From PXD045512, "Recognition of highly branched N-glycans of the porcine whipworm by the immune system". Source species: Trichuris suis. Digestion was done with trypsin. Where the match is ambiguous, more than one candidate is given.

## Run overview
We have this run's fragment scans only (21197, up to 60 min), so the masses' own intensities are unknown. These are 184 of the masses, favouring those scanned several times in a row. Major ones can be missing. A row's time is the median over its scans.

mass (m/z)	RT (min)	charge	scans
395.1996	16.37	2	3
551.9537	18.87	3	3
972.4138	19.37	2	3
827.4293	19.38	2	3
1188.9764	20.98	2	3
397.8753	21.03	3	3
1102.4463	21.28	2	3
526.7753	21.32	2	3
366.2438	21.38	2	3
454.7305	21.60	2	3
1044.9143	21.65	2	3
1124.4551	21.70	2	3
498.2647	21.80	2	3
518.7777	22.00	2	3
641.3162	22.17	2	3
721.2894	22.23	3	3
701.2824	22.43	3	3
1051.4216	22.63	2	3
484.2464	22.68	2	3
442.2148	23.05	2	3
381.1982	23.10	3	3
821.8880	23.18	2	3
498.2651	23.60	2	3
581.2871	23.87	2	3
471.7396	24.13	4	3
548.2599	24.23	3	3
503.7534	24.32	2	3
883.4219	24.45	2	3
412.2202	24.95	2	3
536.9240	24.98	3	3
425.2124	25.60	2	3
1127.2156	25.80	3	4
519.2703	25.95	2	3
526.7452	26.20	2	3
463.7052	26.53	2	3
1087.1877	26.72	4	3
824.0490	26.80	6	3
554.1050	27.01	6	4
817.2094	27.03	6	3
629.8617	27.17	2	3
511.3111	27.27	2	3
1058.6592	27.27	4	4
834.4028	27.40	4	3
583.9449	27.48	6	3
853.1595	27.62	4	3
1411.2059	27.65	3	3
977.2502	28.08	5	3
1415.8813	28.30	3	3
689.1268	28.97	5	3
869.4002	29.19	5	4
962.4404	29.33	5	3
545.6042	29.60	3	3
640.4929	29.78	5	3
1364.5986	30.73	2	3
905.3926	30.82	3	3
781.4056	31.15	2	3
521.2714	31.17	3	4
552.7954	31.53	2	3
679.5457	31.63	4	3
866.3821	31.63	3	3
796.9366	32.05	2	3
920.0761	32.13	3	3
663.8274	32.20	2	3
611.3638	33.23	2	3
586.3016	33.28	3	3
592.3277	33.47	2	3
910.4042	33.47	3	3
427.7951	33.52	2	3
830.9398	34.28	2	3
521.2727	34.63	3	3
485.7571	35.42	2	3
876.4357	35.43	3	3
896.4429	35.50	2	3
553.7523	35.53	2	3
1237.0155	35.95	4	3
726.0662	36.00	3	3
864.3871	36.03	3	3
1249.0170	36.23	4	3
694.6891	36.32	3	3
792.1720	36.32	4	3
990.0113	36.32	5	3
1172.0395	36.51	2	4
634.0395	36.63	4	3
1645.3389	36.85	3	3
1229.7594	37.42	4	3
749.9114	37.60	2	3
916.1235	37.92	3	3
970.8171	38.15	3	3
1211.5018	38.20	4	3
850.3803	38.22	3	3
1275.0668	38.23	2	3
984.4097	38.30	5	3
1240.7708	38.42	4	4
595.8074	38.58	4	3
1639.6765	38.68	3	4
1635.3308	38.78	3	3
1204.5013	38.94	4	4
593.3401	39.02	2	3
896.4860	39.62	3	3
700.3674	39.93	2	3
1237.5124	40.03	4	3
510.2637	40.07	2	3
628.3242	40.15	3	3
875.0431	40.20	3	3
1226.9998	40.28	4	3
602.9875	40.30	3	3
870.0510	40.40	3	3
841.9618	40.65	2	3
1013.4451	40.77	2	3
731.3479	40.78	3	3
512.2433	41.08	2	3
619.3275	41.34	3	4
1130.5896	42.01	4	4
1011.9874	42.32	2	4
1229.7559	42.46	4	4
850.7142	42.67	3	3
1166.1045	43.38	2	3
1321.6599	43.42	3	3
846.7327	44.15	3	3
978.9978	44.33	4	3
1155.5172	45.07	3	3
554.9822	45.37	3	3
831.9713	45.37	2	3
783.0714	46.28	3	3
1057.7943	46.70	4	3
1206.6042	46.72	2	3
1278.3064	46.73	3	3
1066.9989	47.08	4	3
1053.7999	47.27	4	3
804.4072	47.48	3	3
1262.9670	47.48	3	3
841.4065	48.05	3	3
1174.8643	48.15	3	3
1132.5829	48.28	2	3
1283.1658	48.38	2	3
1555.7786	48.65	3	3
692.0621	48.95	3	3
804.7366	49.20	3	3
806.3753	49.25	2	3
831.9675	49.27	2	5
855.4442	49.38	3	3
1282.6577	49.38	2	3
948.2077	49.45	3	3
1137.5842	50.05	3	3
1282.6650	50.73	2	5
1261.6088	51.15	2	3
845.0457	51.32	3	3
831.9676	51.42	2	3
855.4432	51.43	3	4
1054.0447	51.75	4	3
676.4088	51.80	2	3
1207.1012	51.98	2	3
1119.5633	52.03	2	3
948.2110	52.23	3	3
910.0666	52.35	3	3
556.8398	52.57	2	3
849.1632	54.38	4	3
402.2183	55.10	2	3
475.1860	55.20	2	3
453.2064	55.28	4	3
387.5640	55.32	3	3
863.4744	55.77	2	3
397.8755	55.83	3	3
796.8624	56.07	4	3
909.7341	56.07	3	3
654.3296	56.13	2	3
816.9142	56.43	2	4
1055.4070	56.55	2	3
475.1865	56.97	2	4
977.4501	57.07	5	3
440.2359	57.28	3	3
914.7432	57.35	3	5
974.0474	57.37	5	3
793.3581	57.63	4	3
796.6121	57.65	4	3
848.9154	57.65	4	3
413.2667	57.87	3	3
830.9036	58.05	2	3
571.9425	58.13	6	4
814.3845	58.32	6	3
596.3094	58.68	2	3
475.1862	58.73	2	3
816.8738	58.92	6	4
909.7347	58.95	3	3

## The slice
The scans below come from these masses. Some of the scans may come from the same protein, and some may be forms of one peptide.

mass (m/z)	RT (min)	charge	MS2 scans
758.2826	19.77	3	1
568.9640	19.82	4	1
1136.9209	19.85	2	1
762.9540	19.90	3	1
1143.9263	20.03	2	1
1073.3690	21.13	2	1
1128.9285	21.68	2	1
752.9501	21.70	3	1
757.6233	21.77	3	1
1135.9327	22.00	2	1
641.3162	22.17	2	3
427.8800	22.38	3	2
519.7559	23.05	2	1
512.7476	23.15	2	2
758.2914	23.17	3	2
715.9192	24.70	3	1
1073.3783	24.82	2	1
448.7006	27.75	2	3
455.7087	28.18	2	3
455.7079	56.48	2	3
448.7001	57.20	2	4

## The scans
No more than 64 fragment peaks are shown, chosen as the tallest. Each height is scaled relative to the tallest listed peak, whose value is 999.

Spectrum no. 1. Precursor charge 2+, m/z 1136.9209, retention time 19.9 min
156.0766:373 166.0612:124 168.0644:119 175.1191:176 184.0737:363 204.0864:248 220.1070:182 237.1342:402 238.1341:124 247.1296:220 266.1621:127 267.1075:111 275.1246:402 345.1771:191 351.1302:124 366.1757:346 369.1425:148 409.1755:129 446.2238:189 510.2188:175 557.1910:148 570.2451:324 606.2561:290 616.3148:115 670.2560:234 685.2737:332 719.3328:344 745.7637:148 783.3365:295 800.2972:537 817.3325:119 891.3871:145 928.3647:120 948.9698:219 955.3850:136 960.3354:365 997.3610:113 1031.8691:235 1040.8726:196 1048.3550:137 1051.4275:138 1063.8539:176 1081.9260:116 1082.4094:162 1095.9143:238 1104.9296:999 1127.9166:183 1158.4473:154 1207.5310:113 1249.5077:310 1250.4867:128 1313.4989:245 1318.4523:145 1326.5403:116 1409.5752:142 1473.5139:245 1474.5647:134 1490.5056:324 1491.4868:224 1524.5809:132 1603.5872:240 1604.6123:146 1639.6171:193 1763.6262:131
Peptide call: KSC(+57.02)GHDDC(+57.02)PTC(+57.02)GDIC(+57.02)TM(+15.99)DK 99%
From: Uncharacterized protein (M514_10152, A0A085N0C9)
Fragment annotation:
* 345.1771 = y3-64
* 409.1755 = y3
* 446.2238 = y4-64
* 510.2188 = y4
* 570.2451 = b5
* 606.2561 = y5-64
* 670.2560 = y5
* 685.2737 = b6
* 745.7637 = b13(2+)
* 783.3365 = y6
* 800.2972 = b7
* 891.3871 = y8-64
* 955.3850 = y8
* 960.3354 = b8
* 997.3610 = b17-18(2+)
* 1063.8539 = b18(2+)
* 1104.9296 = prec-64(2+)
* 1127.9166 = prec-18(2+)
* 1158.4473 = b10
* 1313.4989 = y11
* 1318.4523 = b11
* 1490.5056 = b13
* 1524.5809 = y13-64
* 1603.5872 = b14
* 1763.6262 = b15

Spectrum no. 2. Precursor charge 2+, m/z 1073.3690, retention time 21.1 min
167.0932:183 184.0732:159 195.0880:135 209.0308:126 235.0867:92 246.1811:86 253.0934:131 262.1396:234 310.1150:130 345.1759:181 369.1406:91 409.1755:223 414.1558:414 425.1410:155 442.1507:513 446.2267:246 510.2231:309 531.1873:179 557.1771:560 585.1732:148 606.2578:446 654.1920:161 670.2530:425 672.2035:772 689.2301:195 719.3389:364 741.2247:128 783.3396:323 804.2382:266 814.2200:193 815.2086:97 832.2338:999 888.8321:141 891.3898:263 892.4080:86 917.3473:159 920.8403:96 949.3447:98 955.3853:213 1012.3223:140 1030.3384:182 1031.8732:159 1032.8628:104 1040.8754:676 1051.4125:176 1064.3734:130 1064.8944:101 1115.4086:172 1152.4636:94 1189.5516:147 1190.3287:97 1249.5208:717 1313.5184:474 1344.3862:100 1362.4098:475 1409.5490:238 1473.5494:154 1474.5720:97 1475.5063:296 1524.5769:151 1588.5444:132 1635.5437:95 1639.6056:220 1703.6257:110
Peptide call: SC(+57.02)GHDDC(+57.02)PTC(+57.02)GDIC(+57.02)TM(+15.99)DK as its M+1 isotope 99%
From: Uncharacterized protein (M514_10152, A0A085N0C9)
Fragment annotation:
* 167.0932 = int(GH-28)
* 195.0880 = int(GH)
* 253.0934 = int(HD)
* 262.1396 = y2
* 310.1150 = int(GHD)
* 345.1759 = y3-64
* 409.1755 = y3
* 414.1558 = a4
* 425.1410 = int(GHDD)
* 442.1507 = b4
* 446.2267 = y4-64
* 510.2231 = y4
* 531.1873 = int(PTC(+57.02)GD)
* 557.1771 = b5
* 606.2578 = y5-64
* 654.1920 = b6-18
* 670.2530 = y5
* 672.2035 = b6
* 719.3389 = y6-64
* 783.3396 = y6
* 804.2382 = a7
* 814.2200 = b7-18
* 832.2338 = b7
* 888.8321 = y15-64(2+)
* 891.3898 = y8-64
* 917.3473 = y16-64(2+)
* 920.8403 = y15(2+)
* 949.3447 = y16(2+)
* 955.3853 = y8
* 1012.3223 = b9-18
* 1030.3384 = b9
* 1040.8754 = prec-64(2+)
* 1051.4125 = y9-64
* 1064.3734 = prec-17(2+)
* 1115.4086 = y9
* 1152.4636 = y10-64
* 1249.5208 = y11-64
* 1313.5184 = y11
* 1362.4098 = b12
* 1409.5490 = y12-64
* 1473.5494 = y12
* 1475.5063 = b13
* 1524.5769 = y13-64
* 1635.5437 = b14
* 1639.6056 = y14-64

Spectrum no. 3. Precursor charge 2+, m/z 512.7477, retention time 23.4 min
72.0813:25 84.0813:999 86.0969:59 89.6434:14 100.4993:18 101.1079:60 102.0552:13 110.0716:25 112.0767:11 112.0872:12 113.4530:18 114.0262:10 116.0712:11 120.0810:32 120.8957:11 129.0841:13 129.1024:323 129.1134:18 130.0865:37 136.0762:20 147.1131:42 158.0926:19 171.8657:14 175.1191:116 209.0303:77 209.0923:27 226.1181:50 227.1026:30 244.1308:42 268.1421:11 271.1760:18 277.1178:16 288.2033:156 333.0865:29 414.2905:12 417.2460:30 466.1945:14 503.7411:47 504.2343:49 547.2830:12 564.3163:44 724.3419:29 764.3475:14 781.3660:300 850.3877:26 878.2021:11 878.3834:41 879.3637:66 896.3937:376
Peptide call: KDGC(+57.02)FELR 99%
From: Uncharacterized protein (M514_10152, A0A085N0C9)
Fragment annotation:
* 84.0813 = immonium K-17
* 86.0969 = immonium L/I
* 101.1079 = a1
* 102.0552 = immonium E
* 112.0872 = immonium R-17
* 120.0810 = immonium F
* 129.1134 = immonium R
* 158.0926 = y1-17
* 175.1191 = y1
* 226.1181 = b2-18
* 227.1026 = b2-17
* 244.1308 = b2
* 271.1760 = y2-17
* 277.1178 = int(FE)
* 288.2033 = y2
* 333.0865 = int(DGC(+57.02))
* 417.2460 = y3
* 503.7411 = prec-18(2+)
* 504.2343 = prec-17(2+)
* 547.2830 = y4-17
* 564.3163 = y4
* 724.3419 = y5
* 764.3475 = y6-17
* 781.3660 = y6
* 878.3834 = y7-18
* 879.3637 = y7-17
* 896.3937 = y7

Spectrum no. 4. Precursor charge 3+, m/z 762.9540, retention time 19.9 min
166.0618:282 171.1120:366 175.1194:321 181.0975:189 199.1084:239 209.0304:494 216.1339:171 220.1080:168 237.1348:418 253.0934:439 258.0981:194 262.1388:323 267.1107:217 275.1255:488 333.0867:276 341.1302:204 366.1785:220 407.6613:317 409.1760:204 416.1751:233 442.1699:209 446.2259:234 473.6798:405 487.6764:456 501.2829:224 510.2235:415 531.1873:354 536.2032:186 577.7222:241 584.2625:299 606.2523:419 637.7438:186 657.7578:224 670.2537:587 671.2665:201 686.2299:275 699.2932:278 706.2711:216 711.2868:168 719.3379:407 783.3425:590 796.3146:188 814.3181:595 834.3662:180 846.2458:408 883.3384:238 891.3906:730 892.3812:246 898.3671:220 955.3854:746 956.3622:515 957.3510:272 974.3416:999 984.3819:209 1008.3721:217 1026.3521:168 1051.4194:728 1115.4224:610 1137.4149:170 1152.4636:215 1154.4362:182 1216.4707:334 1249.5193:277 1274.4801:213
Peptide call: unknown

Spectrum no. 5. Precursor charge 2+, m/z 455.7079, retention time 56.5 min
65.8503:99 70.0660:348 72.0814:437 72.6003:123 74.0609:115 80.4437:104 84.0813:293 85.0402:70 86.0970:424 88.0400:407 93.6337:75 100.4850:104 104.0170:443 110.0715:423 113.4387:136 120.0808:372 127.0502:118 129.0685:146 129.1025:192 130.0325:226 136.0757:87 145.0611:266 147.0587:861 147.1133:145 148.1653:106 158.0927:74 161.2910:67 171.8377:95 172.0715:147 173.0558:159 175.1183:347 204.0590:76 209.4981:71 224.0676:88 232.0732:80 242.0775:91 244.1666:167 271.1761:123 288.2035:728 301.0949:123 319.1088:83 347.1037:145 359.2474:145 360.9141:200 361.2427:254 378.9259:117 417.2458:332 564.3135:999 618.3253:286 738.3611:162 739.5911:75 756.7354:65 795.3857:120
Relative to scan 3, this peptide measures about 114.08 Da lighter. The peaks in common include that scan's y1, y2, y3 and y4.
Peptide call: DGC(+71.04)FELR 90%
From: Uncharacterized protein (M514_10152, A0A085N0C9)
Fragment annotation:
* 86.0970 = immonium L/I
* 88.0400 = a1
* 120.0808 = immonium F
* 145.0611 = a2
* 158.0927 = y1-17
* 173.0558 = b2
* 175.1183 = y1
* 232.0732 = int(GC(+71.04))
* 271.1761 = y2-17
* 288.2035 = y2
* 319.1088 = a3
* 347.1037 = b3
* 417.2458 = y3
* 564.3135 = y4
* 738.3611 = y5
* 795.3857 = y6

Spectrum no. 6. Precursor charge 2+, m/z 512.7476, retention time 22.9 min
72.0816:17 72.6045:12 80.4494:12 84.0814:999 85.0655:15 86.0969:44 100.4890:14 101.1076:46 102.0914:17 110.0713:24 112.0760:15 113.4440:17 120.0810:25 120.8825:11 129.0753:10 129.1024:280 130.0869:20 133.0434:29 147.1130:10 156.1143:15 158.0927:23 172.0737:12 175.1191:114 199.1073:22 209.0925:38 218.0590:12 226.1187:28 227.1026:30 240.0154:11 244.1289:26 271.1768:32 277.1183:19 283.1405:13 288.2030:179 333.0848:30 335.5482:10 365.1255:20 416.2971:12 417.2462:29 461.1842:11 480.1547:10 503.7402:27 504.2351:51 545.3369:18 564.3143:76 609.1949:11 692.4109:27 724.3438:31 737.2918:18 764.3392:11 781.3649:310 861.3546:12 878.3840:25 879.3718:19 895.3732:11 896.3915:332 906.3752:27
The same precursor as scan 3. Recurring here: scan 3's b2, y1, y2, y3, y4, y5, y6 and y7.
Peptide call: KDGC(+57.02)FELR 99%
From: Uncharacterized protein (M514_10152, A0A085N0C9)
Fragment annotation:
* 84.0814 = immonium K-17
* 86.0969 = immonium L/I
* 101.1076 = a1
* 120.0810 = immonium F
* 133.0434 = immonium C(cam)
* 158.0927 = y1-17
* 175.1191 = y1
* 218.0590 = int(GC(+57.02))
* 226.1187 = b2-18
* 227.1026 = b2-17
* 244.1289 = b2
* 271.1768 = y2-17
* 277.1183 = int(FE)
* 283.1405 = b3-18
* 288.2030 = y2
* 333.0848 = int(DGC(+57.02))
* 365.1255 = int(GC(+57.02)F)
* 417.2462 = y3
* 461.1842 = b4
* 480.1547 = int(DGC(+57.02)F)
* 503.7402 = prec-18(2+)
* 504.2351 = prec-17(2+)
* 564.3143 = y4
* 724.3438 = y5
* 737.2918 = b6
* 764.3392 = y6-17
* 781.3649 = y6
* 878.3840 = y7-18
* 879.3718 = y7-17
* 896.3915 = y7

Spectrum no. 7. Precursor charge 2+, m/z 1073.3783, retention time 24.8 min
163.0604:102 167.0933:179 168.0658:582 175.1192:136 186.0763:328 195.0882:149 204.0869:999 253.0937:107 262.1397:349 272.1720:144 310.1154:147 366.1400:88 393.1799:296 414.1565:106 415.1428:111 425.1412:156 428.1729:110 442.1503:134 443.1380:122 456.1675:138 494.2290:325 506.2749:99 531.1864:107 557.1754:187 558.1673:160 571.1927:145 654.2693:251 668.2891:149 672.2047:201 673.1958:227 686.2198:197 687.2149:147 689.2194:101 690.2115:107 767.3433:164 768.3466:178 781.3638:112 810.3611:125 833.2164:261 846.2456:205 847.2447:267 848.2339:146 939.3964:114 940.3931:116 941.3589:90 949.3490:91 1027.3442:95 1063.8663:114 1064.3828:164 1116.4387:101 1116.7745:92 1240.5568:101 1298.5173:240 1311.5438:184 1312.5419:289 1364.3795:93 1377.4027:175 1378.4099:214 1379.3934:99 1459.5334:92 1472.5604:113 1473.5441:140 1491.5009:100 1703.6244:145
Peptide call: SC(+57.02)GHDDC(+57.02)P(+15.99)TC(+57.02)GDIC(+57.02)TMDK as its M+1 isotope 65%
From: Uncharacterized protein (M514_10152, A0A085N0C9), if the peptide is right
Fragment annotation:
* 262.1397 = y2
* 310.1154 = int(GHD)
* 393.1799 = y3
* 414.1565 = a4
* 425.1412 = int(GHDD)
* 442.1503 = b4
* 494.2290 = y4
* 557.1754 = b5
* 654.2693 = y5
* 672.2047 = b6
* 767.3433 = y6
* 768.3466 = y6 iso1
* 939.3964 = y8
* 940.3931 = y8 iso1
* 949.3490 = y16(2+)
* 1063.8663 = prec-18(2+)
* 1378.4099 = b12
* 1473.5441 = y12
* 1491.5009 = b13
* 1703.6244 = y14

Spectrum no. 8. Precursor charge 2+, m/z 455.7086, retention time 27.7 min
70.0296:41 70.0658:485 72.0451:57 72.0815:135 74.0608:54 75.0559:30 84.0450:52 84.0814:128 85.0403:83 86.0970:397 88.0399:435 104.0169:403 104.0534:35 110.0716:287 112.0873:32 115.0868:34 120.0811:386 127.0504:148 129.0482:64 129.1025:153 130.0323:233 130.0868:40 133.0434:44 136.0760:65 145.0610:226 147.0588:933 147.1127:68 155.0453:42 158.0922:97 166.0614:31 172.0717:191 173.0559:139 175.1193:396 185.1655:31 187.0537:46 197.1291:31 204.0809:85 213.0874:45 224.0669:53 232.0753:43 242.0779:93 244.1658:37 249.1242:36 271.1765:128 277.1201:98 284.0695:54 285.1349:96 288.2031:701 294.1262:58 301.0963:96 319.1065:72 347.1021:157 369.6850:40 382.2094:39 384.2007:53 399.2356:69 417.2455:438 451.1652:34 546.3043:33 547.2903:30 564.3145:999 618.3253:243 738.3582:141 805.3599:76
The same precursor as scan 5, but 29 min earlier. Recurring here: scan 5's b2, b3, y1, y2, y3, y4 and y5.
Peptide call: DGC(+71.04)FELR 90%
From: Uncharacterized protein (M514_10152, A0A085N0C9)
Fragment annotation:
* 84.0450 = immonium E-18
* 86.0970 = immonium L/I
* 88.0399 = a1
* 112.0873 = immonium R-17
* 120.0811 = immonium F
* 145.0610 = a2
* 155.0453 = b2-18
* 158.0922 = y1-17
* 173.0559 = b2
* 175.1193 = y1
* 204.0809 = int(GC(+71.04)-28)
* 232.0753 = int(GC(+71.04))
* 249.1242 = int(FE-28)
* 271.1765 = y2-17
* 277.1201 = int(FE)
* 288.2031 = y2
* 319.1065 = a3
* 347.1021 = b3
* 369.6850 = y5(2+)
* 399.2356 = y3-18
* 417.2455 = y3
* 451.1652 = int(C(+71.04)FE)
* 546.3043 = y4-18
* 547.2903 = y4-17
* 564.3145 = y4
* 738.3582 = y5

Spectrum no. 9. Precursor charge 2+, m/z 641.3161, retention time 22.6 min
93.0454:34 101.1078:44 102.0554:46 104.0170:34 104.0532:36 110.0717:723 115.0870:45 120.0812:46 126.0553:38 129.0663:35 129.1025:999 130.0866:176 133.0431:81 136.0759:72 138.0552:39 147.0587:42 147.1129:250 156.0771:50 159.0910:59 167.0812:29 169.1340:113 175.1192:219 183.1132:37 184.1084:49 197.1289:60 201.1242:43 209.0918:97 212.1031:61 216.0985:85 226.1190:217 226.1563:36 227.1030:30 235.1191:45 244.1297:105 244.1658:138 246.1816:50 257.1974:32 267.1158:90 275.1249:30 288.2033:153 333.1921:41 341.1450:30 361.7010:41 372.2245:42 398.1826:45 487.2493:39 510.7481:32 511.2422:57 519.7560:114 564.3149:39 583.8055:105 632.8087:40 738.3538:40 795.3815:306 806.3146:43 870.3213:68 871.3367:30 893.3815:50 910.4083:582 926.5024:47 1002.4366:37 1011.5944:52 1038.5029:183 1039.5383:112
Relative to scan 8, the neutral mass is about 371.22 Da heavier. Recurring here: that scan's y1, y2, y4 and y5.
Peptide call: DKKDGC(+71.04)FELR 90%
From: Uncharacterized protein (M514_10152, A0A085N0C9)
Fragment annotation:
* 101.1078 = immonium K
* 102.0554 = immonium E
* 120.0812 = immonium F
* 175.1192 = y1
* 226.1190 = b2-18
* 227.1030 = b2-17
* 244.1297 = b2
* 288.2033 = y2
* 372.2245 = b3
* 487.2493 = b4
* 510.7481 = y8-18(2+)
* 511.2422 = y8-17(2+)
* 519.7560 = y8(2+)
* 564.3149 = y4
* 583.8055 = y9(2+)
* 632.8087 = prec-17(2+)
* 738.3538 = y5
* 795.3815 = y6
* 893.3815 = y7-17
* 910.4083 = y7
* 1038.5029 = y8

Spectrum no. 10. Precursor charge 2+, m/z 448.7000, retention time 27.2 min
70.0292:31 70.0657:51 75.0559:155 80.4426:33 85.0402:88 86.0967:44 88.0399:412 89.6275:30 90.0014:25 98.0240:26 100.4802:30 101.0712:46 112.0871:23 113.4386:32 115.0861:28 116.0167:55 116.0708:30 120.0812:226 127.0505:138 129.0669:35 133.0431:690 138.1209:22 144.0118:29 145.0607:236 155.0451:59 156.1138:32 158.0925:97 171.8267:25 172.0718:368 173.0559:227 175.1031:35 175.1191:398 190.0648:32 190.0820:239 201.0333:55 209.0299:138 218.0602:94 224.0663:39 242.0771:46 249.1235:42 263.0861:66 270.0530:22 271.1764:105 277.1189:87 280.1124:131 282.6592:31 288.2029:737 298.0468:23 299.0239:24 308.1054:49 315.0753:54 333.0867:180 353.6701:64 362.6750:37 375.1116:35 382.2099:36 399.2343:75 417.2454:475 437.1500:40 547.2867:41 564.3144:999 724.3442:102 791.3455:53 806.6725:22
Compared with scan 5, the neutral mass is about 14.02 Da lighter. The peaks in common include that scan's b2, y1, y2, y3 and y4. Shifted by that mass: scan 5's b3 to 333.0867, y5 to 724.3442.
Peptide call: DGC(+57.02)FELR 99%
From: Uncharacterized protein (M514_10152, A0A085N0C9)
Fragment annotation:
* 86.0967 = immonium L/I
* 88.0399 = a1
* 112.0871 = immonium R-17
* 120.0812 = immonium F
* 133.0431 = immonium C(cam)
* 145.0607 = a2
* 155.0451 = b2-18
* 158.0925 = y1-17
* 173.0559 = b2
* 175.1191 = y1
* 190.0648 = int(GC(+57.02)-28)
* 218.0602 = int(GC(+57.02))
* 249.1235 = int(FE-28)
* 271.1764 = y2-17
* 277.1189 = int(FE)
* 280.1124 = int(C(+57.02)F-28)
* 282.6592 = y4(2+)
* 288.2029 = y2
* 308.1054 = int(C(+57.02)F)
* 315.0753 = b3-18
* 333.0867 = b3
* 353.6701 = y5-18(2+)
* 362.6750 = y5(2+)
* 399.2343 = y3-18
* 417.2454 = y3
* 437.1500 = int(C(+57.02)FE)
* 547.2867 = y4-17
* 564.3144 = y4
* 724.3442 = y5

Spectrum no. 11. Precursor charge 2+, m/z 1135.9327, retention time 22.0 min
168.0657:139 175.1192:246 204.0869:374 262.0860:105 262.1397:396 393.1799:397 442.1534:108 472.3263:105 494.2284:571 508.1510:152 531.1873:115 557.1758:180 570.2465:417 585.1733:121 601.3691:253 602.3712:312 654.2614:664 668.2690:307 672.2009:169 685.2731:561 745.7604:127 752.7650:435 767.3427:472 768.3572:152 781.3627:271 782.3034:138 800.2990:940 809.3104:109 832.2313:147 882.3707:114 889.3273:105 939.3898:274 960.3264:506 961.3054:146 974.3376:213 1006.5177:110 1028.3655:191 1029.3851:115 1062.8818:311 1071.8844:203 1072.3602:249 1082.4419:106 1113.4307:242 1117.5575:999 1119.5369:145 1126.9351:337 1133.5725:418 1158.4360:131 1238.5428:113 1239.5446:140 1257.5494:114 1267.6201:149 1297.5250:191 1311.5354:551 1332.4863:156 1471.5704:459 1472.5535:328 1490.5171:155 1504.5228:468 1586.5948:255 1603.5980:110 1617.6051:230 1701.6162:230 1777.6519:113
Relative to scan 1, this peptide measures about 1.98 Da lighter. Recurring here: that scan's b5, b6, b7, b8 and b10. Moved by the same mass, divided by the ion's charge: that scan's b18(2+) to 1062.8818, y11 to 1311.5354.
Peptide call: KSC(+57.02)GHDDC(+57.02)PTC(+71.04)GDIC(+57.02)TMDK 90%
From: Uncharacterized protein (M514_10152, A0A085N0C9)
Fragment annotation:
* 262.0860 = int(C(+57.02)T)
* 262.1397 = y2
* 393.1799 = y3
* 442.1534 = int(SC(+57.02)GH)
* 494.2284 = y4
* 508.1510 = int(C(+57.02)TMD)
* 570.2465 = b5
* 654.2614 = y5
* 685.2731 = b6
* 752.7650 = b13(2+)
* 767.3427 = y6
* 800.2990 = b7
* 809.3104 = b14(2+)
* 882.3707 = y7
* 889.3273 = b15(2+)
* 939.3898 = y8
* 960.3264 = b8
* 1028.3655 = y17(2+)
* 1062.8818 = b18(2+)
* 1071.8844 = y18(2+)
* 1113.4307 = y9
* 1126.9351 = prec-18(2+)
* 1158.4360 = b10
* 1311.5354 = y11
* 1332.4863 = b11
* 1471.5704 = y12
* 1504.5228 = b13
* 1586.5948 = y13
* 1617.6051 = b14
* 1701.6162 = y14
* 1777.6519 = b15

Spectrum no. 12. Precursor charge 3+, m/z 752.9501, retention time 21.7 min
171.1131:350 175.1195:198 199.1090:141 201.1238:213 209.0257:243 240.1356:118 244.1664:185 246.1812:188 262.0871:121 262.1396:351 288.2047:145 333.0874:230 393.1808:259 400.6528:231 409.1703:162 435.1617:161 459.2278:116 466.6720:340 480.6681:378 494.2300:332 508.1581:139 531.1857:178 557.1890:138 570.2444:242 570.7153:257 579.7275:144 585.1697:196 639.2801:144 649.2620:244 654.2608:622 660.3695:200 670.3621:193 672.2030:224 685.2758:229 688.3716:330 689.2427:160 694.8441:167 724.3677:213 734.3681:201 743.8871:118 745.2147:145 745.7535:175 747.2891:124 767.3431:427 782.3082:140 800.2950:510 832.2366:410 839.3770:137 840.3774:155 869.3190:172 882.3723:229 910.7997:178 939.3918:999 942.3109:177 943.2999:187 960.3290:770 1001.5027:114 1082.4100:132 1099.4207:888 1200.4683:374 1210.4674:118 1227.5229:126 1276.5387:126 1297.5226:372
Compared with scan 11, this peptide measures about 14.02 Da lighter. Shared peaks include scan 11's b8, y2, y3, y4, y5, y6, y7 and y8. Shifted by that mass, divided by the ion's charge: scan 11's b13(2+) to 745.7535, y9 to 1099.4207, y11 to 1297.5226.
Peptide call: KSC(+57.02)GHDDC(+57.02)PTC(+57.02)GDIC(+57.02)TMDK 99%
From: Uncharacterized protein (M514_10152, A0A085N0C9)
Fragment annotation:
* 199.1090 = b2-17
* 262.0871 = int(TC(+57.02))
* 262.1396 = y2
* 333.0874 = int(C(+57.02)GD)
* 393.1808 = y3
* 400.6528 = b7(2+)
* 480.6681 = b8(2+)
* 494.2300 = y4
* 531.1857 = int(PTC(+57.02)GD)
* 570.2444 = b5
* 570.7153 = b10-18(2+)
* 649.2620 = y11(2+)
* 654.2608 = y5
* 685.2758 = b6
* 745.7535 = b13(2+)
* 767.3431 = y6
* 800.2950 = b7
* 882.3723 = y7
* 939.3918 = y8
* 942.3109 = b8-18
* 943.2999 = b8-17
* 960.3290 = b8
* 1099.4207 = y9
* 1200.4683 = y10
* 1297.5226 = y11

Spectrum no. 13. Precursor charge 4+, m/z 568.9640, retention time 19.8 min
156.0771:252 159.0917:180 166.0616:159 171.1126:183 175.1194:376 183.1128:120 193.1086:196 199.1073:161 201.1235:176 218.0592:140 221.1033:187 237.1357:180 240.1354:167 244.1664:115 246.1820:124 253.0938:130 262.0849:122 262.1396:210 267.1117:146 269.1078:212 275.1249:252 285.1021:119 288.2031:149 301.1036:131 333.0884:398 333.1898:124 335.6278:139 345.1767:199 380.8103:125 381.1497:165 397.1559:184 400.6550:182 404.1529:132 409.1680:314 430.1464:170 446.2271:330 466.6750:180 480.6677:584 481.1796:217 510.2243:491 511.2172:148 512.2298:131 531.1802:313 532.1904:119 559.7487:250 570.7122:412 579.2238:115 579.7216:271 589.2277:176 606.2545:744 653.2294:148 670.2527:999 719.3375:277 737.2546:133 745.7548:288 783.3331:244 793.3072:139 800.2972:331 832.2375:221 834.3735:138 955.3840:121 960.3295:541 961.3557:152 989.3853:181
The same neutral mass as scan 1, at another charge and at about the same time. Recurring here: that scan's b7, b8, b13(2+), y3, y4, y5, y6 and y8.
Peptide call: KSC(+57.02)GHDDC(+57.02)PTC(+57.02)GDIC(+57.02)TM(+15.99)DK 99%
From: Uncharacterized protein (M514_10152, A0A085N0C9)
Fragment annotation:
* 199.1073 = b2-17
* 262.1396 = y2
* 333.0884 = int(C(+57.02)GD)
* 335.6278 = y5(2+)
* 345.1767 = y3-64
* 400.6550 = b7(2+)
* 409.1680 = y3
* 446.2271 = y4-64
* 480.6677 = b8(2+)
* 510.2243 = y4
* 570.7122 = b10-18(2+)
* 579.7216 = b10(2+)
* 606.2545 = y5-64
* 653.2294 = y5-17
* 670.2527 = y5
* 719.3375 = y6-64
* 737.2546 = b13-17(2+)
* 745.7548 = b13(2+)
* 783.3331 = y6
* 793.3072 = b14-18(2+)
* 800.2972 = b7
* 955.3840 = y8
* 960.3295 = b8

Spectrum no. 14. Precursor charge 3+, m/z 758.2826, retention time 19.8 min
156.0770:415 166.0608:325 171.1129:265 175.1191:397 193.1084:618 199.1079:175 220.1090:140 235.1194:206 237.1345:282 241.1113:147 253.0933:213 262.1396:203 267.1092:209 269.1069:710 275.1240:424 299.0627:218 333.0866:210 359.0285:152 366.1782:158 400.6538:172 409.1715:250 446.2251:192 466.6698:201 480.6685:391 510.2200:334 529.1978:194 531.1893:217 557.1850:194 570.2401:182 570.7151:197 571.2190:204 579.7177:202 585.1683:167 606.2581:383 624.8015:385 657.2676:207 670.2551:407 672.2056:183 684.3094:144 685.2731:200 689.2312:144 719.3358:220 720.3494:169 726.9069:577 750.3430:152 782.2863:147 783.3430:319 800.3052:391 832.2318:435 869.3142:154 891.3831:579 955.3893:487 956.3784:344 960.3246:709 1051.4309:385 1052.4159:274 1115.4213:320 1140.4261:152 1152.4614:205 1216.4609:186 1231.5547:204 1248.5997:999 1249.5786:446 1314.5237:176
Same neutral mass as scan 13, at another charge and at about the same time. The peaks in common include that scan's b8(2+), b10(2+), y2, y3, y4, y5, y6 and y8.
Peptide call: KSC(+57.02)GHDDC(+57.02)PTC(+57.02)GDIC(+57.02)TM(+15.99)DK 99%
From: Uncharacterized protein (M514_10152, A0A085N0C9)
Fragment annotation:
* 199.1079 = b2-17
* 262.1396 = y2
* 333.0866 = int(C(+57.02)GD)
* 400.6538 = b7(2+)
* 409.1715 = y3
* 446.2251 = y4-64
* 480.6685 = b8(2+)
* 510.2200 = y4
* 529.1978 = b9(2+)
* 531.1893 = int(PTC(+57.02)GD)
* 570.2401 = b5
* 570.7151 = b10-18(2+)
* 571.2190 = b10-18(2+) iso1
* 579.7177 = b10(2+)
* 606.2581 = y5-64
* 657.2676 = y11(2+)
* 670.2551 = y5
* 685.2731 = b6
* 719.3358 = y6-64
* 782.2863 = b7-18
* 783.3430 = y6
* 800.3052 = b7
* 891.3831 = y8-64
* 955.3893 = y8
* 960.3246 = b8
* 1115.4213 = y9
* 1140.4261 = b10-18
* 1152.4614 = y10-64
* 1216.4609 = y10

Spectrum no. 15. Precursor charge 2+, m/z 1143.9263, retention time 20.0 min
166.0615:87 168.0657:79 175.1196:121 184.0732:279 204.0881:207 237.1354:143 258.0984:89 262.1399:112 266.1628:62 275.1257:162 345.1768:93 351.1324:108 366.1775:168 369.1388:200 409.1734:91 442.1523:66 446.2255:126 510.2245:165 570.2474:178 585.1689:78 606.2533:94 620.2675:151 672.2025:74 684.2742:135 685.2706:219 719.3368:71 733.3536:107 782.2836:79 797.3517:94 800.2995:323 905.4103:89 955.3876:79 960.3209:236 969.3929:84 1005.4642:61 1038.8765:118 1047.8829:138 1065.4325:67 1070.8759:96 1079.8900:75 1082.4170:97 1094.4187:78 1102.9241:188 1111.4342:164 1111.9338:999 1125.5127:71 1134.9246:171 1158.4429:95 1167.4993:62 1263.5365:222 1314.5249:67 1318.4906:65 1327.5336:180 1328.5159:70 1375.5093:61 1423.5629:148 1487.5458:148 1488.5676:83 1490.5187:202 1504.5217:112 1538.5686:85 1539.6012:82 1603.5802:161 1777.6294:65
Relative to scan 1, this peptide measures about 14.01 Da heavier. The peaks in common include scan 1's b6, b7, b8, b10, b13, b14, y3 and y4. Moved by the same mass, divided by the ion's charge: that scan's b15 to 1777.6294, b18(2+) to 1070.8759, y5 to 684.2742, y6 to 797.3517, y8 to 969.3929.
Peptide call: KSC(+57.02)GHDDC(+57.02)PTC(+57.02)GDIC(+71.04)TM(+15.99)DK 90%
From: Uncharacterized protein (M514_10152, A0A085N0C9)
Fragment annotation:
* 262.1399 = y2
* 345.1768 = y3-64
* 409.1734 = y3
* 442.1523 = int(SC(+57.02)GH)
* 446.2255 = y4-64
* 510.2245 = y4
* 570.2474 = b5
* 620.2675 = y5-64
* 684.2742 = y5
* 685.2706 = b6
* 733.3536 = y6-64
* 782.2836 = b7-18
* 797.3517 = y6
* 800.2995 = b7
* 960.3209 = b8
* 969.3929 = y8
* 1047.8829 = y18-64(2+)
* 1065.4325 = y9-64
* 1070.8759 = b18(2+)
* 1079.8900 = y18(2+)
* 1111.4342 = y9-18
* 1111.9338 = prec-64(2+)
* 1134.9246 = prec-18(2+)
* 1158.4429 = b10
* 1263.5365 = y11-64
* 1327.5336 = y11
* 1375.5093 = b12
* 1423.5629 = y12-64
* 1487.5458 = y12
* 1490.5187 = b13
* 1603.5802 = b14
* 1777.6294 = b15

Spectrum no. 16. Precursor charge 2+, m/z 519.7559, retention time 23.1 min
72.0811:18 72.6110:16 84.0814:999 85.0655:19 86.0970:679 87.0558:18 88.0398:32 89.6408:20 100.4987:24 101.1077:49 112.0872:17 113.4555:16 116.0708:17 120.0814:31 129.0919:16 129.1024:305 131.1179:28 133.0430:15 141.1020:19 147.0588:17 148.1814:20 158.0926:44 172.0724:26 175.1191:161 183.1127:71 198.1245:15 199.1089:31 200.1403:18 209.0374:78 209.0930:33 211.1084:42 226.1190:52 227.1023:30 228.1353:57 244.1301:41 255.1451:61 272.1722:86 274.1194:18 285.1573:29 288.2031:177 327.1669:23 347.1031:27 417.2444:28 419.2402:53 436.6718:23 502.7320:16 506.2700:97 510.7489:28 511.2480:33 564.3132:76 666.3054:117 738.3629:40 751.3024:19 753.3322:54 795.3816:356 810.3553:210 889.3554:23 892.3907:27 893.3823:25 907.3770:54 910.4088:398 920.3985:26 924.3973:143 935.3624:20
Against scan 3, this peptide measures about 14.02 Da heavier. Recurring here: that scan's b2, y1, y2, y3 and y4. Shifted by that mass: that scan's y5 to 738.3629, y6 to 795.3816, y7 to 910.4088.
Peptide call: KDGC(+71.04)FELR 90%
From: Uncharacterized protein (M514_10152, A0A085N0C9)
Fragment annotation:
* 84.0814 = immonium K-17
* 86.0970 = immonium L/I
* 88.0398 = immonium D
* 101.1077 = a1
* 112.0872 = immonium R-17
* 120.0814 = immonium F
* 158.0926 = y1-17
* 175.1191 = y1
* 226.1190 = b2-18
* 227.1023 = b2-17
* 244.1301 = b2
* 288.2031 = y2
* 347.1031 = int(DGC(+71.04))
* 417.2444 = y3
* 510.7489 = prec-18(2+)
* 511.2480 = prec-17(2+)
* 564.3132 = y4
* 738.3629 = y5
* 751.3024 = b6
* 795.3816 = y6
* 892.3907 = y7-18
* 893.3823 = y7-17
* 910.4088 = y7

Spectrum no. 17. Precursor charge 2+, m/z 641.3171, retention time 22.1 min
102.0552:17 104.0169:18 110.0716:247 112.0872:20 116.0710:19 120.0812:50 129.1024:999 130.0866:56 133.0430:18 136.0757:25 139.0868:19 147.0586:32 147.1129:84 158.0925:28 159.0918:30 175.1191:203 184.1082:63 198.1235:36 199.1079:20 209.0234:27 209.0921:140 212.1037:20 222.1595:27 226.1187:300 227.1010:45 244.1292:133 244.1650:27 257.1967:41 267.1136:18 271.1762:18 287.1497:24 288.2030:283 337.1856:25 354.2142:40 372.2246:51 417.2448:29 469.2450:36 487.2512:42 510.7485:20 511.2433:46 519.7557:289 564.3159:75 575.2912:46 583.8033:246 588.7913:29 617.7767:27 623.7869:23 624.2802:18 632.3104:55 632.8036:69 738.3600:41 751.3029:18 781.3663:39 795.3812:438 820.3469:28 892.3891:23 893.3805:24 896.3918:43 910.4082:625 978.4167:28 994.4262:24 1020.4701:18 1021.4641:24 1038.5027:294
The same precursor as scan 9. Shared peaks include that scan's y2, y4, y5, y6, y7, y8, y8(2+) and y9(2+).
Peptide call: DKKDGC(+71.04)FELR 90%
From: Uncharacterized protein (M514_10152, A0A085N0C9)
Fragment annotation:
* 102.0552 = immonium E
* 112.0872 = immonium R-17
* 120.0812 = immonium F
* 158.0925 = y1-17
* 175.1191 = y1
* 226.1187 = b2-18
* 227.1010 = b2-17
* 244.1292 = b2
* 257.1967 = int(KK)
* 271.1762 = y2-17
* 288.2030 = y2
* 354.2142 = b3-18
* 372.2246 = b3
* 417.2448 = y3
* 469.2450 = b4-18
* 487.2512 = b4
* 510.7485 = y8-18(2+)
* 511.2433 = y8-17(2+)
* 519.7557 = y8(2+)
* 564.3159 = y4
* 575.2912 = y9-17(2+)
* 583.8033 = y9(2+)
* 632.3104 = prec-18(2+)
* 632.8036 = prec-17(2+)
* 738.3600 = y5
* 795.3812 = y6
* 893.3805 = y7-17
* 910.4082 = y7
* 994.4262 = b8
* 1038.5027 = y8

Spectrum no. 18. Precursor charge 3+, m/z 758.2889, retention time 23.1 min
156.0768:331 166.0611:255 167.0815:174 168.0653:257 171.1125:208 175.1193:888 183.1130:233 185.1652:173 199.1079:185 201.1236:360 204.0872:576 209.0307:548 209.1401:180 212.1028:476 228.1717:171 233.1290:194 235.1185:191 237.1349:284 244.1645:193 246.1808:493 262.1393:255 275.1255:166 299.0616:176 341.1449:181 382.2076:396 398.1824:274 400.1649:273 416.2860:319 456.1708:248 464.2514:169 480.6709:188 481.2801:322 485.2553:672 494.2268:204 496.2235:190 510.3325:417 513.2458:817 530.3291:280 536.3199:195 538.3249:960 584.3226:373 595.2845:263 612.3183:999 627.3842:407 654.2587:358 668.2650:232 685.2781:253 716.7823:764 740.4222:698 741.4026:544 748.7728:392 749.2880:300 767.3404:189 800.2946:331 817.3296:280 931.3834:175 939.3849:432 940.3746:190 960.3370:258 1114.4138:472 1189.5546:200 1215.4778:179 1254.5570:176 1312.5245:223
Same neutral mass as scan 1, in a different charge state, but 3 min later. A modification may sit on another residue here, which would move the fragments between the two sites. Shared peaks include that scan's b6, b7 and b8.
Peptide call: KSC(+57.02)GHDDC(+57.02)P(+15.99)TC(+57.02)GDIC(+57.02)TMDK 90%
From: Uncharacterized protein (M514_10152, A0A085N0C9)
Fragment annotation:
* 199.1079 = b2-17
* 262.1393 = y2
* 480.6709 = b8(2+)
* 494.2268 = y4
* 654.2587 = y5
* 685.2781 = b6
* 767.3404 = y6
* 800.2946 = b7
* 939.3849 = y8
* 960.3370 = b8

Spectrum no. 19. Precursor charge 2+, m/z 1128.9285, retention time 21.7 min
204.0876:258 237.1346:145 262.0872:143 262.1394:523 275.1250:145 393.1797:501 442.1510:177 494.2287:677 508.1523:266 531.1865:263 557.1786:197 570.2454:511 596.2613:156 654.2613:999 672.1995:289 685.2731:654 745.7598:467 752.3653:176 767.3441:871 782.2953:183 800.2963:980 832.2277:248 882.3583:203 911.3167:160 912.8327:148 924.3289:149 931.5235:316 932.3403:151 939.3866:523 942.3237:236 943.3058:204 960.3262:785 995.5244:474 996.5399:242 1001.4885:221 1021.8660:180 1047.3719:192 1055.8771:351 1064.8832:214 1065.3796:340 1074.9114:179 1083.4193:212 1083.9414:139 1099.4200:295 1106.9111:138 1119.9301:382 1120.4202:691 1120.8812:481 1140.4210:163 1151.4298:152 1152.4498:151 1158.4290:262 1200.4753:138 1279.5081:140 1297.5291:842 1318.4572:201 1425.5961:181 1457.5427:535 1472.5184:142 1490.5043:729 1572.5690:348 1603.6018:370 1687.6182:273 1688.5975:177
Same neutral mass as scan 12, in a different charge state and at about the same time. Shared peaks include scan 12's y4, y5, y6, y7, y8, y9, y10 and y11.
Peptide call: KSC(+57.02)GHDDC(+57.02)PTC(+57.02)GDIC(+57.02)TMDK 99%
From: Uncharacterized protein (M514_10152, A0A085N0C9)
Fragment annotation:
* 262.0872 = int(TC(+57.02))
* 262.1394 = y2
* 393.1797 = y3
* 442.1510 = int(SC(+57.02)GH)
* 494.2287 = y4
* 508.1523 = int(C(+57.02)TMD)
* 531.1865 = int(PTC(+57.02)GD)
* 570.2454 = b5
* 654.2613 = y5
* 685.2731 = b6
* 745.7598 = b13(2+)
* 767.3441 = y6
* 782.2953 = b7-18
* 800.2963 = b7
* 882.3583 = y7
* 912.8327 = y15(2+)
* 924.3289 = b16-17(2+)
* 932.3403 = y16-18(2+)
* 939.3866 = y8
* 942.3237 = b8-18
* 943.3058 = b8-17
* 960.3262 = b8
* 1047.3719 = b18-17(2+)
* 1055.8771 = b18(2+)
* 1064.8832 = y18(2+)
* 1065.3796 = y18(2+) iso1
* 1099.4200 = y9
* 1119.9301 = prec-18(2+)
* 1120.4202 = prec-17(2+)
* 1140.4210 = b10-18
* 1158.4290 = b10
* 1200.4753 = y10
* 1279.5081 = y11-18
* 1297.5291 = y11
* 1318.4572 = b11
* 1457.5427 = y12
* 1472.5184 = b13-18
* 1490.5043 = b13
* 1572.5690 = y13
* 1603.6018 = b14
* 1687.6182 = y14

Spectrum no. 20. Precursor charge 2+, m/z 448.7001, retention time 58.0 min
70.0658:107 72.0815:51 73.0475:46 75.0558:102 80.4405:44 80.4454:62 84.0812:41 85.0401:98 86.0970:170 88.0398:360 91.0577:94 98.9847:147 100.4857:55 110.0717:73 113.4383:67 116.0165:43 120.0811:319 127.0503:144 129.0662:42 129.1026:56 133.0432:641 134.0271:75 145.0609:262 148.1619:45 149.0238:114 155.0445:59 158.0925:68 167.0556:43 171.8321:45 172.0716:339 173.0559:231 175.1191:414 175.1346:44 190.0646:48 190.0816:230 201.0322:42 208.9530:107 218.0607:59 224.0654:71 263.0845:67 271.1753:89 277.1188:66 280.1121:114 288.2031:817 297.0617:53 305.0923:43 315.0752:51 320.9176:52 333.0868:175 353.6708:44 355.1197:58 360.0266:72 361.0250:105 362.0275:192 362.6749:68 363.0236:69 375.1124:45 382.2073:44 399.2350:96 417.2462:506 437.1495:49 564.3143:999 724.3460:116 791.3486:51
Same precursor as scan 10, but 31 min later. Shared peaks include that scan's b2, b3, y1, y2, y3, y4, y5 and y5(2+).
Peptide call: DGC(+57.02)FELR 99%
From: Uncharacterized protein (M514_10152, A0A085N0C9)
Fragment annotation:
* 86.0970 = immonium L/I
* 88.0398 = a1
* 120.0811 = immonium F
* 133.0432 = immonium C(cam)
* 145.0609 = a2
* 155.0445 = b2-18
* 158.0925 = y1-17
* 173.0559 = b2
* 175.1191 = y1
* 190.0646 = int(GC(+57.02)-28)
* 218.0607 = int(GC(+57.02))
* 271.1753 = y2-17
* 277.1188 = int(FE)
* 288.2031 = y2
* 305.0923 = a3
* 315.0752 = b3-18
* 333.0868 = b3
* 353.6708 = y5-18(2+)
* 362.6749 = y5(2+)
* 399.2350 = y3-18
* 417.2462 = y3
* 437.1495 = int(C(+57.02)FE)
* 564.3143 = y4
* 724.3460 = y5

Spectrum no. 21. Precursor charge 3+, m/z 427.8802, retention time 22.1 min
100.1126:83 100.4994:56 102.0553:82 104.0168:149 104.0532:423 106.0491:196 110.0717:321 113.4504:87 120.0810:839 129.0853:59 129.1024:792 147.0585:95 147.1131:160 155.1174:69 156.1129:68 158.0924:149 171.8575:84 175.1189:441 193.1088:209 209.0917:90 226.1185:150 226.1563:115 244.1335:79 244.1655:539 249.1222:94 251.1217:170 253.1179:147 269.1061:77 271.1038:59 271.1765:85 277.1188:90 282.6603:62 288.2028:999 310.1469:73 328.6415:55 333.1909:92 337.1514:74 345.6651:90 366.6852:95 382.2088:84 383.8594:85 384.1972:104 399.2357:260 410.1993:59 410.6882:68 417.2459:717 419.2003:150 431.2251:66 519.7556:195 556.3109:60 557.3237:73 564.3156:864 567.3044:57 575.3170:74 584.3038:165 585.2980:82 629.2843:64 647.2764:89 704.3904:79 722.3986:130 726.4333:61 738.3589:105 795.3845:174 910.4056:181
The same neutral mass as scan 17, at another charge and at about the same time. The peaks in common include that scan's y1, y2, y3, y4, y5, y6, y7 and y8(2+).
Peptide call: DKKDGC(+71.04)FELR 90%
From: Uncharacterized protein (M514_10152, A0A085N0C9)
Fragment annotation:
* 102.0553 = immonium E
* 120.0810 = immonium F
* 158.0924 = y1-17
* 175.1189 = y1
* 226.1185 = b2-18
* 249.1222 = int(FE-28)
* 271.1765 = y2-17
* 277.1188 = int(FE)
* 282.6603 = y4(2+)
* 288.2028 = y2
* 399.2357 = y3-18
* 417.2459 = y3
* 519.7556 = y8(2+)
* 564.3156 = y4
* 738.3589 = y5
* 795.3845 = y6
* 910.4056 = y7

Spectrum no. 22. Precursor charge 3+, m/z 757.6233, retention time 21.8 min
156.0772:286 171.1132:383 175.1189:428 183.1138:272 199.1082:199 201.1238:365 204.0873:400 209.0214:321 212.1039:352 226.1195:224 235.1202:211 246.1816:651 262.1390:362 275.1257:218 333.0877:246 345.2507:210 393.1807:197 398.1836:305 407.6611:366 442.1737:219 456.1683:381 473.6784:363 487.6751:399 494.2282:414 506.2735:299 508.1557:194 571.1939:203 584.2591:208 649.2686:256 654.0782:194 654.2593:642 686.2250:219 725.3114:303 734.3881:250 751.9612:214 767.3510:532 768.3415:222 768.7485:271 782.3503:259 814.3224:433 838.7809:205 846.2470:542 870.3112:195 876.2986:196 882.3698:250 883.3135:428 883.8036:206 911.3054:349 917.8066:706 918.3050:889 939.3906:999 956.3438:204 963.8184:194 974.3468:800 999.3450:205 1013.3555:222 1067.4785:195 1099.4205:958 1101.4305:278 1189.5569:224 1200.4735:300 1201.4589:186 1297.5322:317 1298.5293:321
The same neutral mass as scan 11, at another charge and at about the same time. A modification may sit on another residue here, which would move the fragments between the two sites. The peaks in common include scan 11's y2, y3, y4, y5, y6, y7 and y8.
Peptide call: KSC(+71.04)GHDDC(+57.02)PTC(+57.02)GDIC(+57.02)TMDK 70%
From: Uncharacterized protein (M514_10152, A0A085N0C9), if the peptide is right
Fragment annotation:
* 199.1082 = b2-17
* 262.1390 = y2
* 333.0877 = int(C(+57.02)GD)
* 393.1807 = y3
* 407.6611 = b7(2+)
* 456.1683 = int(SC(+71.04)GH)
* 487.6751 = b8(2+)
* 494.2282 = y4
* 508.1557 = int(C(+57.02)TMD)
* 584.2591 = b5
* 649.2686 = y11(2+)
* 654.2593 = y5
* 751.9612 = prec-17(3+)
* 767.3510 = y6
* 814.3224 = b7
* 882.3698 = y7
* 939.3906 = y8
* 956.3438 = b8-18
* 974.3468 = b8
* 1099.4205 = y9
* 1200.4735 = y10
* 1297.5322 = y11
* 1298.5293 = y11 iso1

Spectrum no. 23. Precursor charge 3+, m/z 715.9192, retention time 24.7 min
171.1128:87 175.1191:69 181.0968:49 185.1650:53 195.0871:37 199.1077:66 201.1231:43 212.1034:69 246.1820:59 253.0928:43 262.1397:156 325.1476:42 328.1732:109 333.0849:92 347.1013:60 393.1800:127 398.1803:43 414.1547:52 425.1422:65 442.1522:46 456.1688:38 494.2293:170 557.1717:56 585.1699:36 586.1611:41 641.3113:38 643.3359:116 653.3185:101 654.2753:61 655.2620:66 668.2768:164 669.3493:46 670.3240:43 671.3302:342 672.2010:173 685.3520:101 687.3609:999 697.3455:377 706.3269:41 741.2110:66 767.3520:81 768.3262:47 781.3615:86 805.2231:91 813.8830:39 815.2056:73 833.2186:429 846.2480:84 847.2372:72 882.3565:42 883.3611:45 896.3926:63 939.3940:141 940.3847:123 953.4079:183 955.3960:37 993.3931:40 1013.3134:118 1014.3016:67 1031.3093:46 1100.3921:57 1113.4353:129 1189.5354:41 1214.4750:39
Peptide call: SC(+57.02)GHDDC(+57.02)P(+15.99)TC(+57.02)GDIC(+57.02)TMDK as its M+1 isotope 55%
From: Uncharacterized protein (M514_10152, A0A085N0C9), if the peptide is right
Fragment annotation:
* 262.1397 = y2
* 393.1800 = y3
* 414.1547 = a4
* 442.1522 = b4
* 494.2293 = y4
* 557.1717 = b5
* 672.2010 = b6
* 767.3520 = y6
* 882.3565 = y7
* 883.3611 = y7 iso1
* 939.3940 = y8

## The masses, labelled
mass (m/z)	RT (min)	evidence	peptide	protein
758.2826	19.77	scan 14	KSC(+57.02)GHDDC(+57.02)PTC(+57.02)GDIC(+57.02)TM(+15.99)DK	Uncharacterized protein (A0A085N0C9)
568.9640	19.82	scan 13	KSC(+57.02)GHDDC(+57.02)PTC(+57.02)GDIC(+57.02)TM(+15.99)DK	Uncharacterized protein (A0A085N0C9)
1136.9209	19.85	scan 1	KSC(+57.02)GHDDC(+57.02)PTC(+57.02)GDIC(+57.02)TM(+15.99)DK	Uncharacterized protein (A0A085N0C9)
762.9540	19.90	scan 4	no label	-
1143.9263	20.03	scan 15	KSC(+57.02)GHDDC(+57.02)PTC(+57.02)GDIC(+71.04)TM(+15.99)DK	Uncharacterized protein (A0A085N0C9)
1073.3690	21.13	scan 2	SC(+57.02)GHDDC(+57.02)PTC(+57.02)GDIC(+57.02)TM(+15.99)DK as its M+1 isotope	Uncharacterized protein (A0A085N0C9)
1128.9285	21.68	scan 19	KSC(+57.02)GHDDC(+57.02)PTC(+57.02)GDIC(+57.02)TMDK	Uncharacterized protein (A0A085N0C9)
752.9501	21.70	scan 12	KSC(+57.02)GHDDC(+57.02)PTC(+57.02)GDIC(+57.02)TMDK	Uncharacterized protein (A0A085N0C9)
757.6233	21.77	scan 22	KSC(+71.04)GHDDC(+57.02)PTC(+57.02)GDIC(+57.02)TMDK (uncertain)	Uncharacterized protein (A0A085N0C9), if the peptide is right
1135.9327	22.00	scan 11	KSC(+57.02)GHDDC(+57.02)PTC(+71.04)GDIC(+57.02)TMDK	Uncharacterized protein (A0A085N0C9)
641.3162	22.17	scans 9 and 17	DKKDGC(+71.04)FELR	Uncharacterized protein (A0A085N0C9)
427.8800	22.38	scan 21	DKKDGC(+71.04)FELR	Uncharacterized protein (A0A085N0C9)
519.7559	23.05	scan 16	KDGC(+71.04)FELR	Uncharacterized protein (A0A085N0C9)
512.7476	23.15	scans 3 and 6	KDGC(+57.02)FELR	Uncharacterized protein (A0A085N0C9)
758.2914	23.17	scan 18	KSC(+57.02)GHDDC(+57.02)P(+15.99)TC(+57.02)GDIC(+57.02)TMDK	Uncharacterized protein (A0A085N0C9)
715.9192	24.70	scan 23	SC(+57.02)GHDDC(+57.02)P(+15.99)TC(+57.02)GDIC(+57.02)TMDK as its M+1 isotope (uncertain)	Uncharacterized protein (A0A085N0C9), if the peptide is right
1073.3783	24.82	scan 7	SC(+57.02)GHDDC(+57.02)P(+15.99)TC(+57.02)GDIC(+57.02)TMDK as its M+1 isotope (uncertain)	Uncharacterized protein (A0A085N0C9), if the peptide is right
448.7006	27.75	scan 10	DGC(+57.02)FELR	Uncharacterized protein (A0A085N0C9)
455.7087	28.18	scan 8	DGC(+71.04)FELR	Uncharacterized protein (A0A085N0C9)
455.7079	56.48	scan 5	DGC(+71.04)FELR	Uncharacterized protein (A0A085N0C9)
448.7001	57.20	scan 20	DGC(+57.02)FELR	Uncharacterized protein (A0A085N0C9)

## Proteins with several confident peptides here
- Scans 1, 2, 3, 5, 6, 8, 9, 10, 11, 12, 13, 14, 15, 16, 17, 18, 19, 20 and 21: 5 peptides of Uncharacterized protein (M514_10152, A0A085N0C9). These scans cover residues 259-268 and 272-290 of its 408 residues. Scans 7, 22 and 23 may belong here too.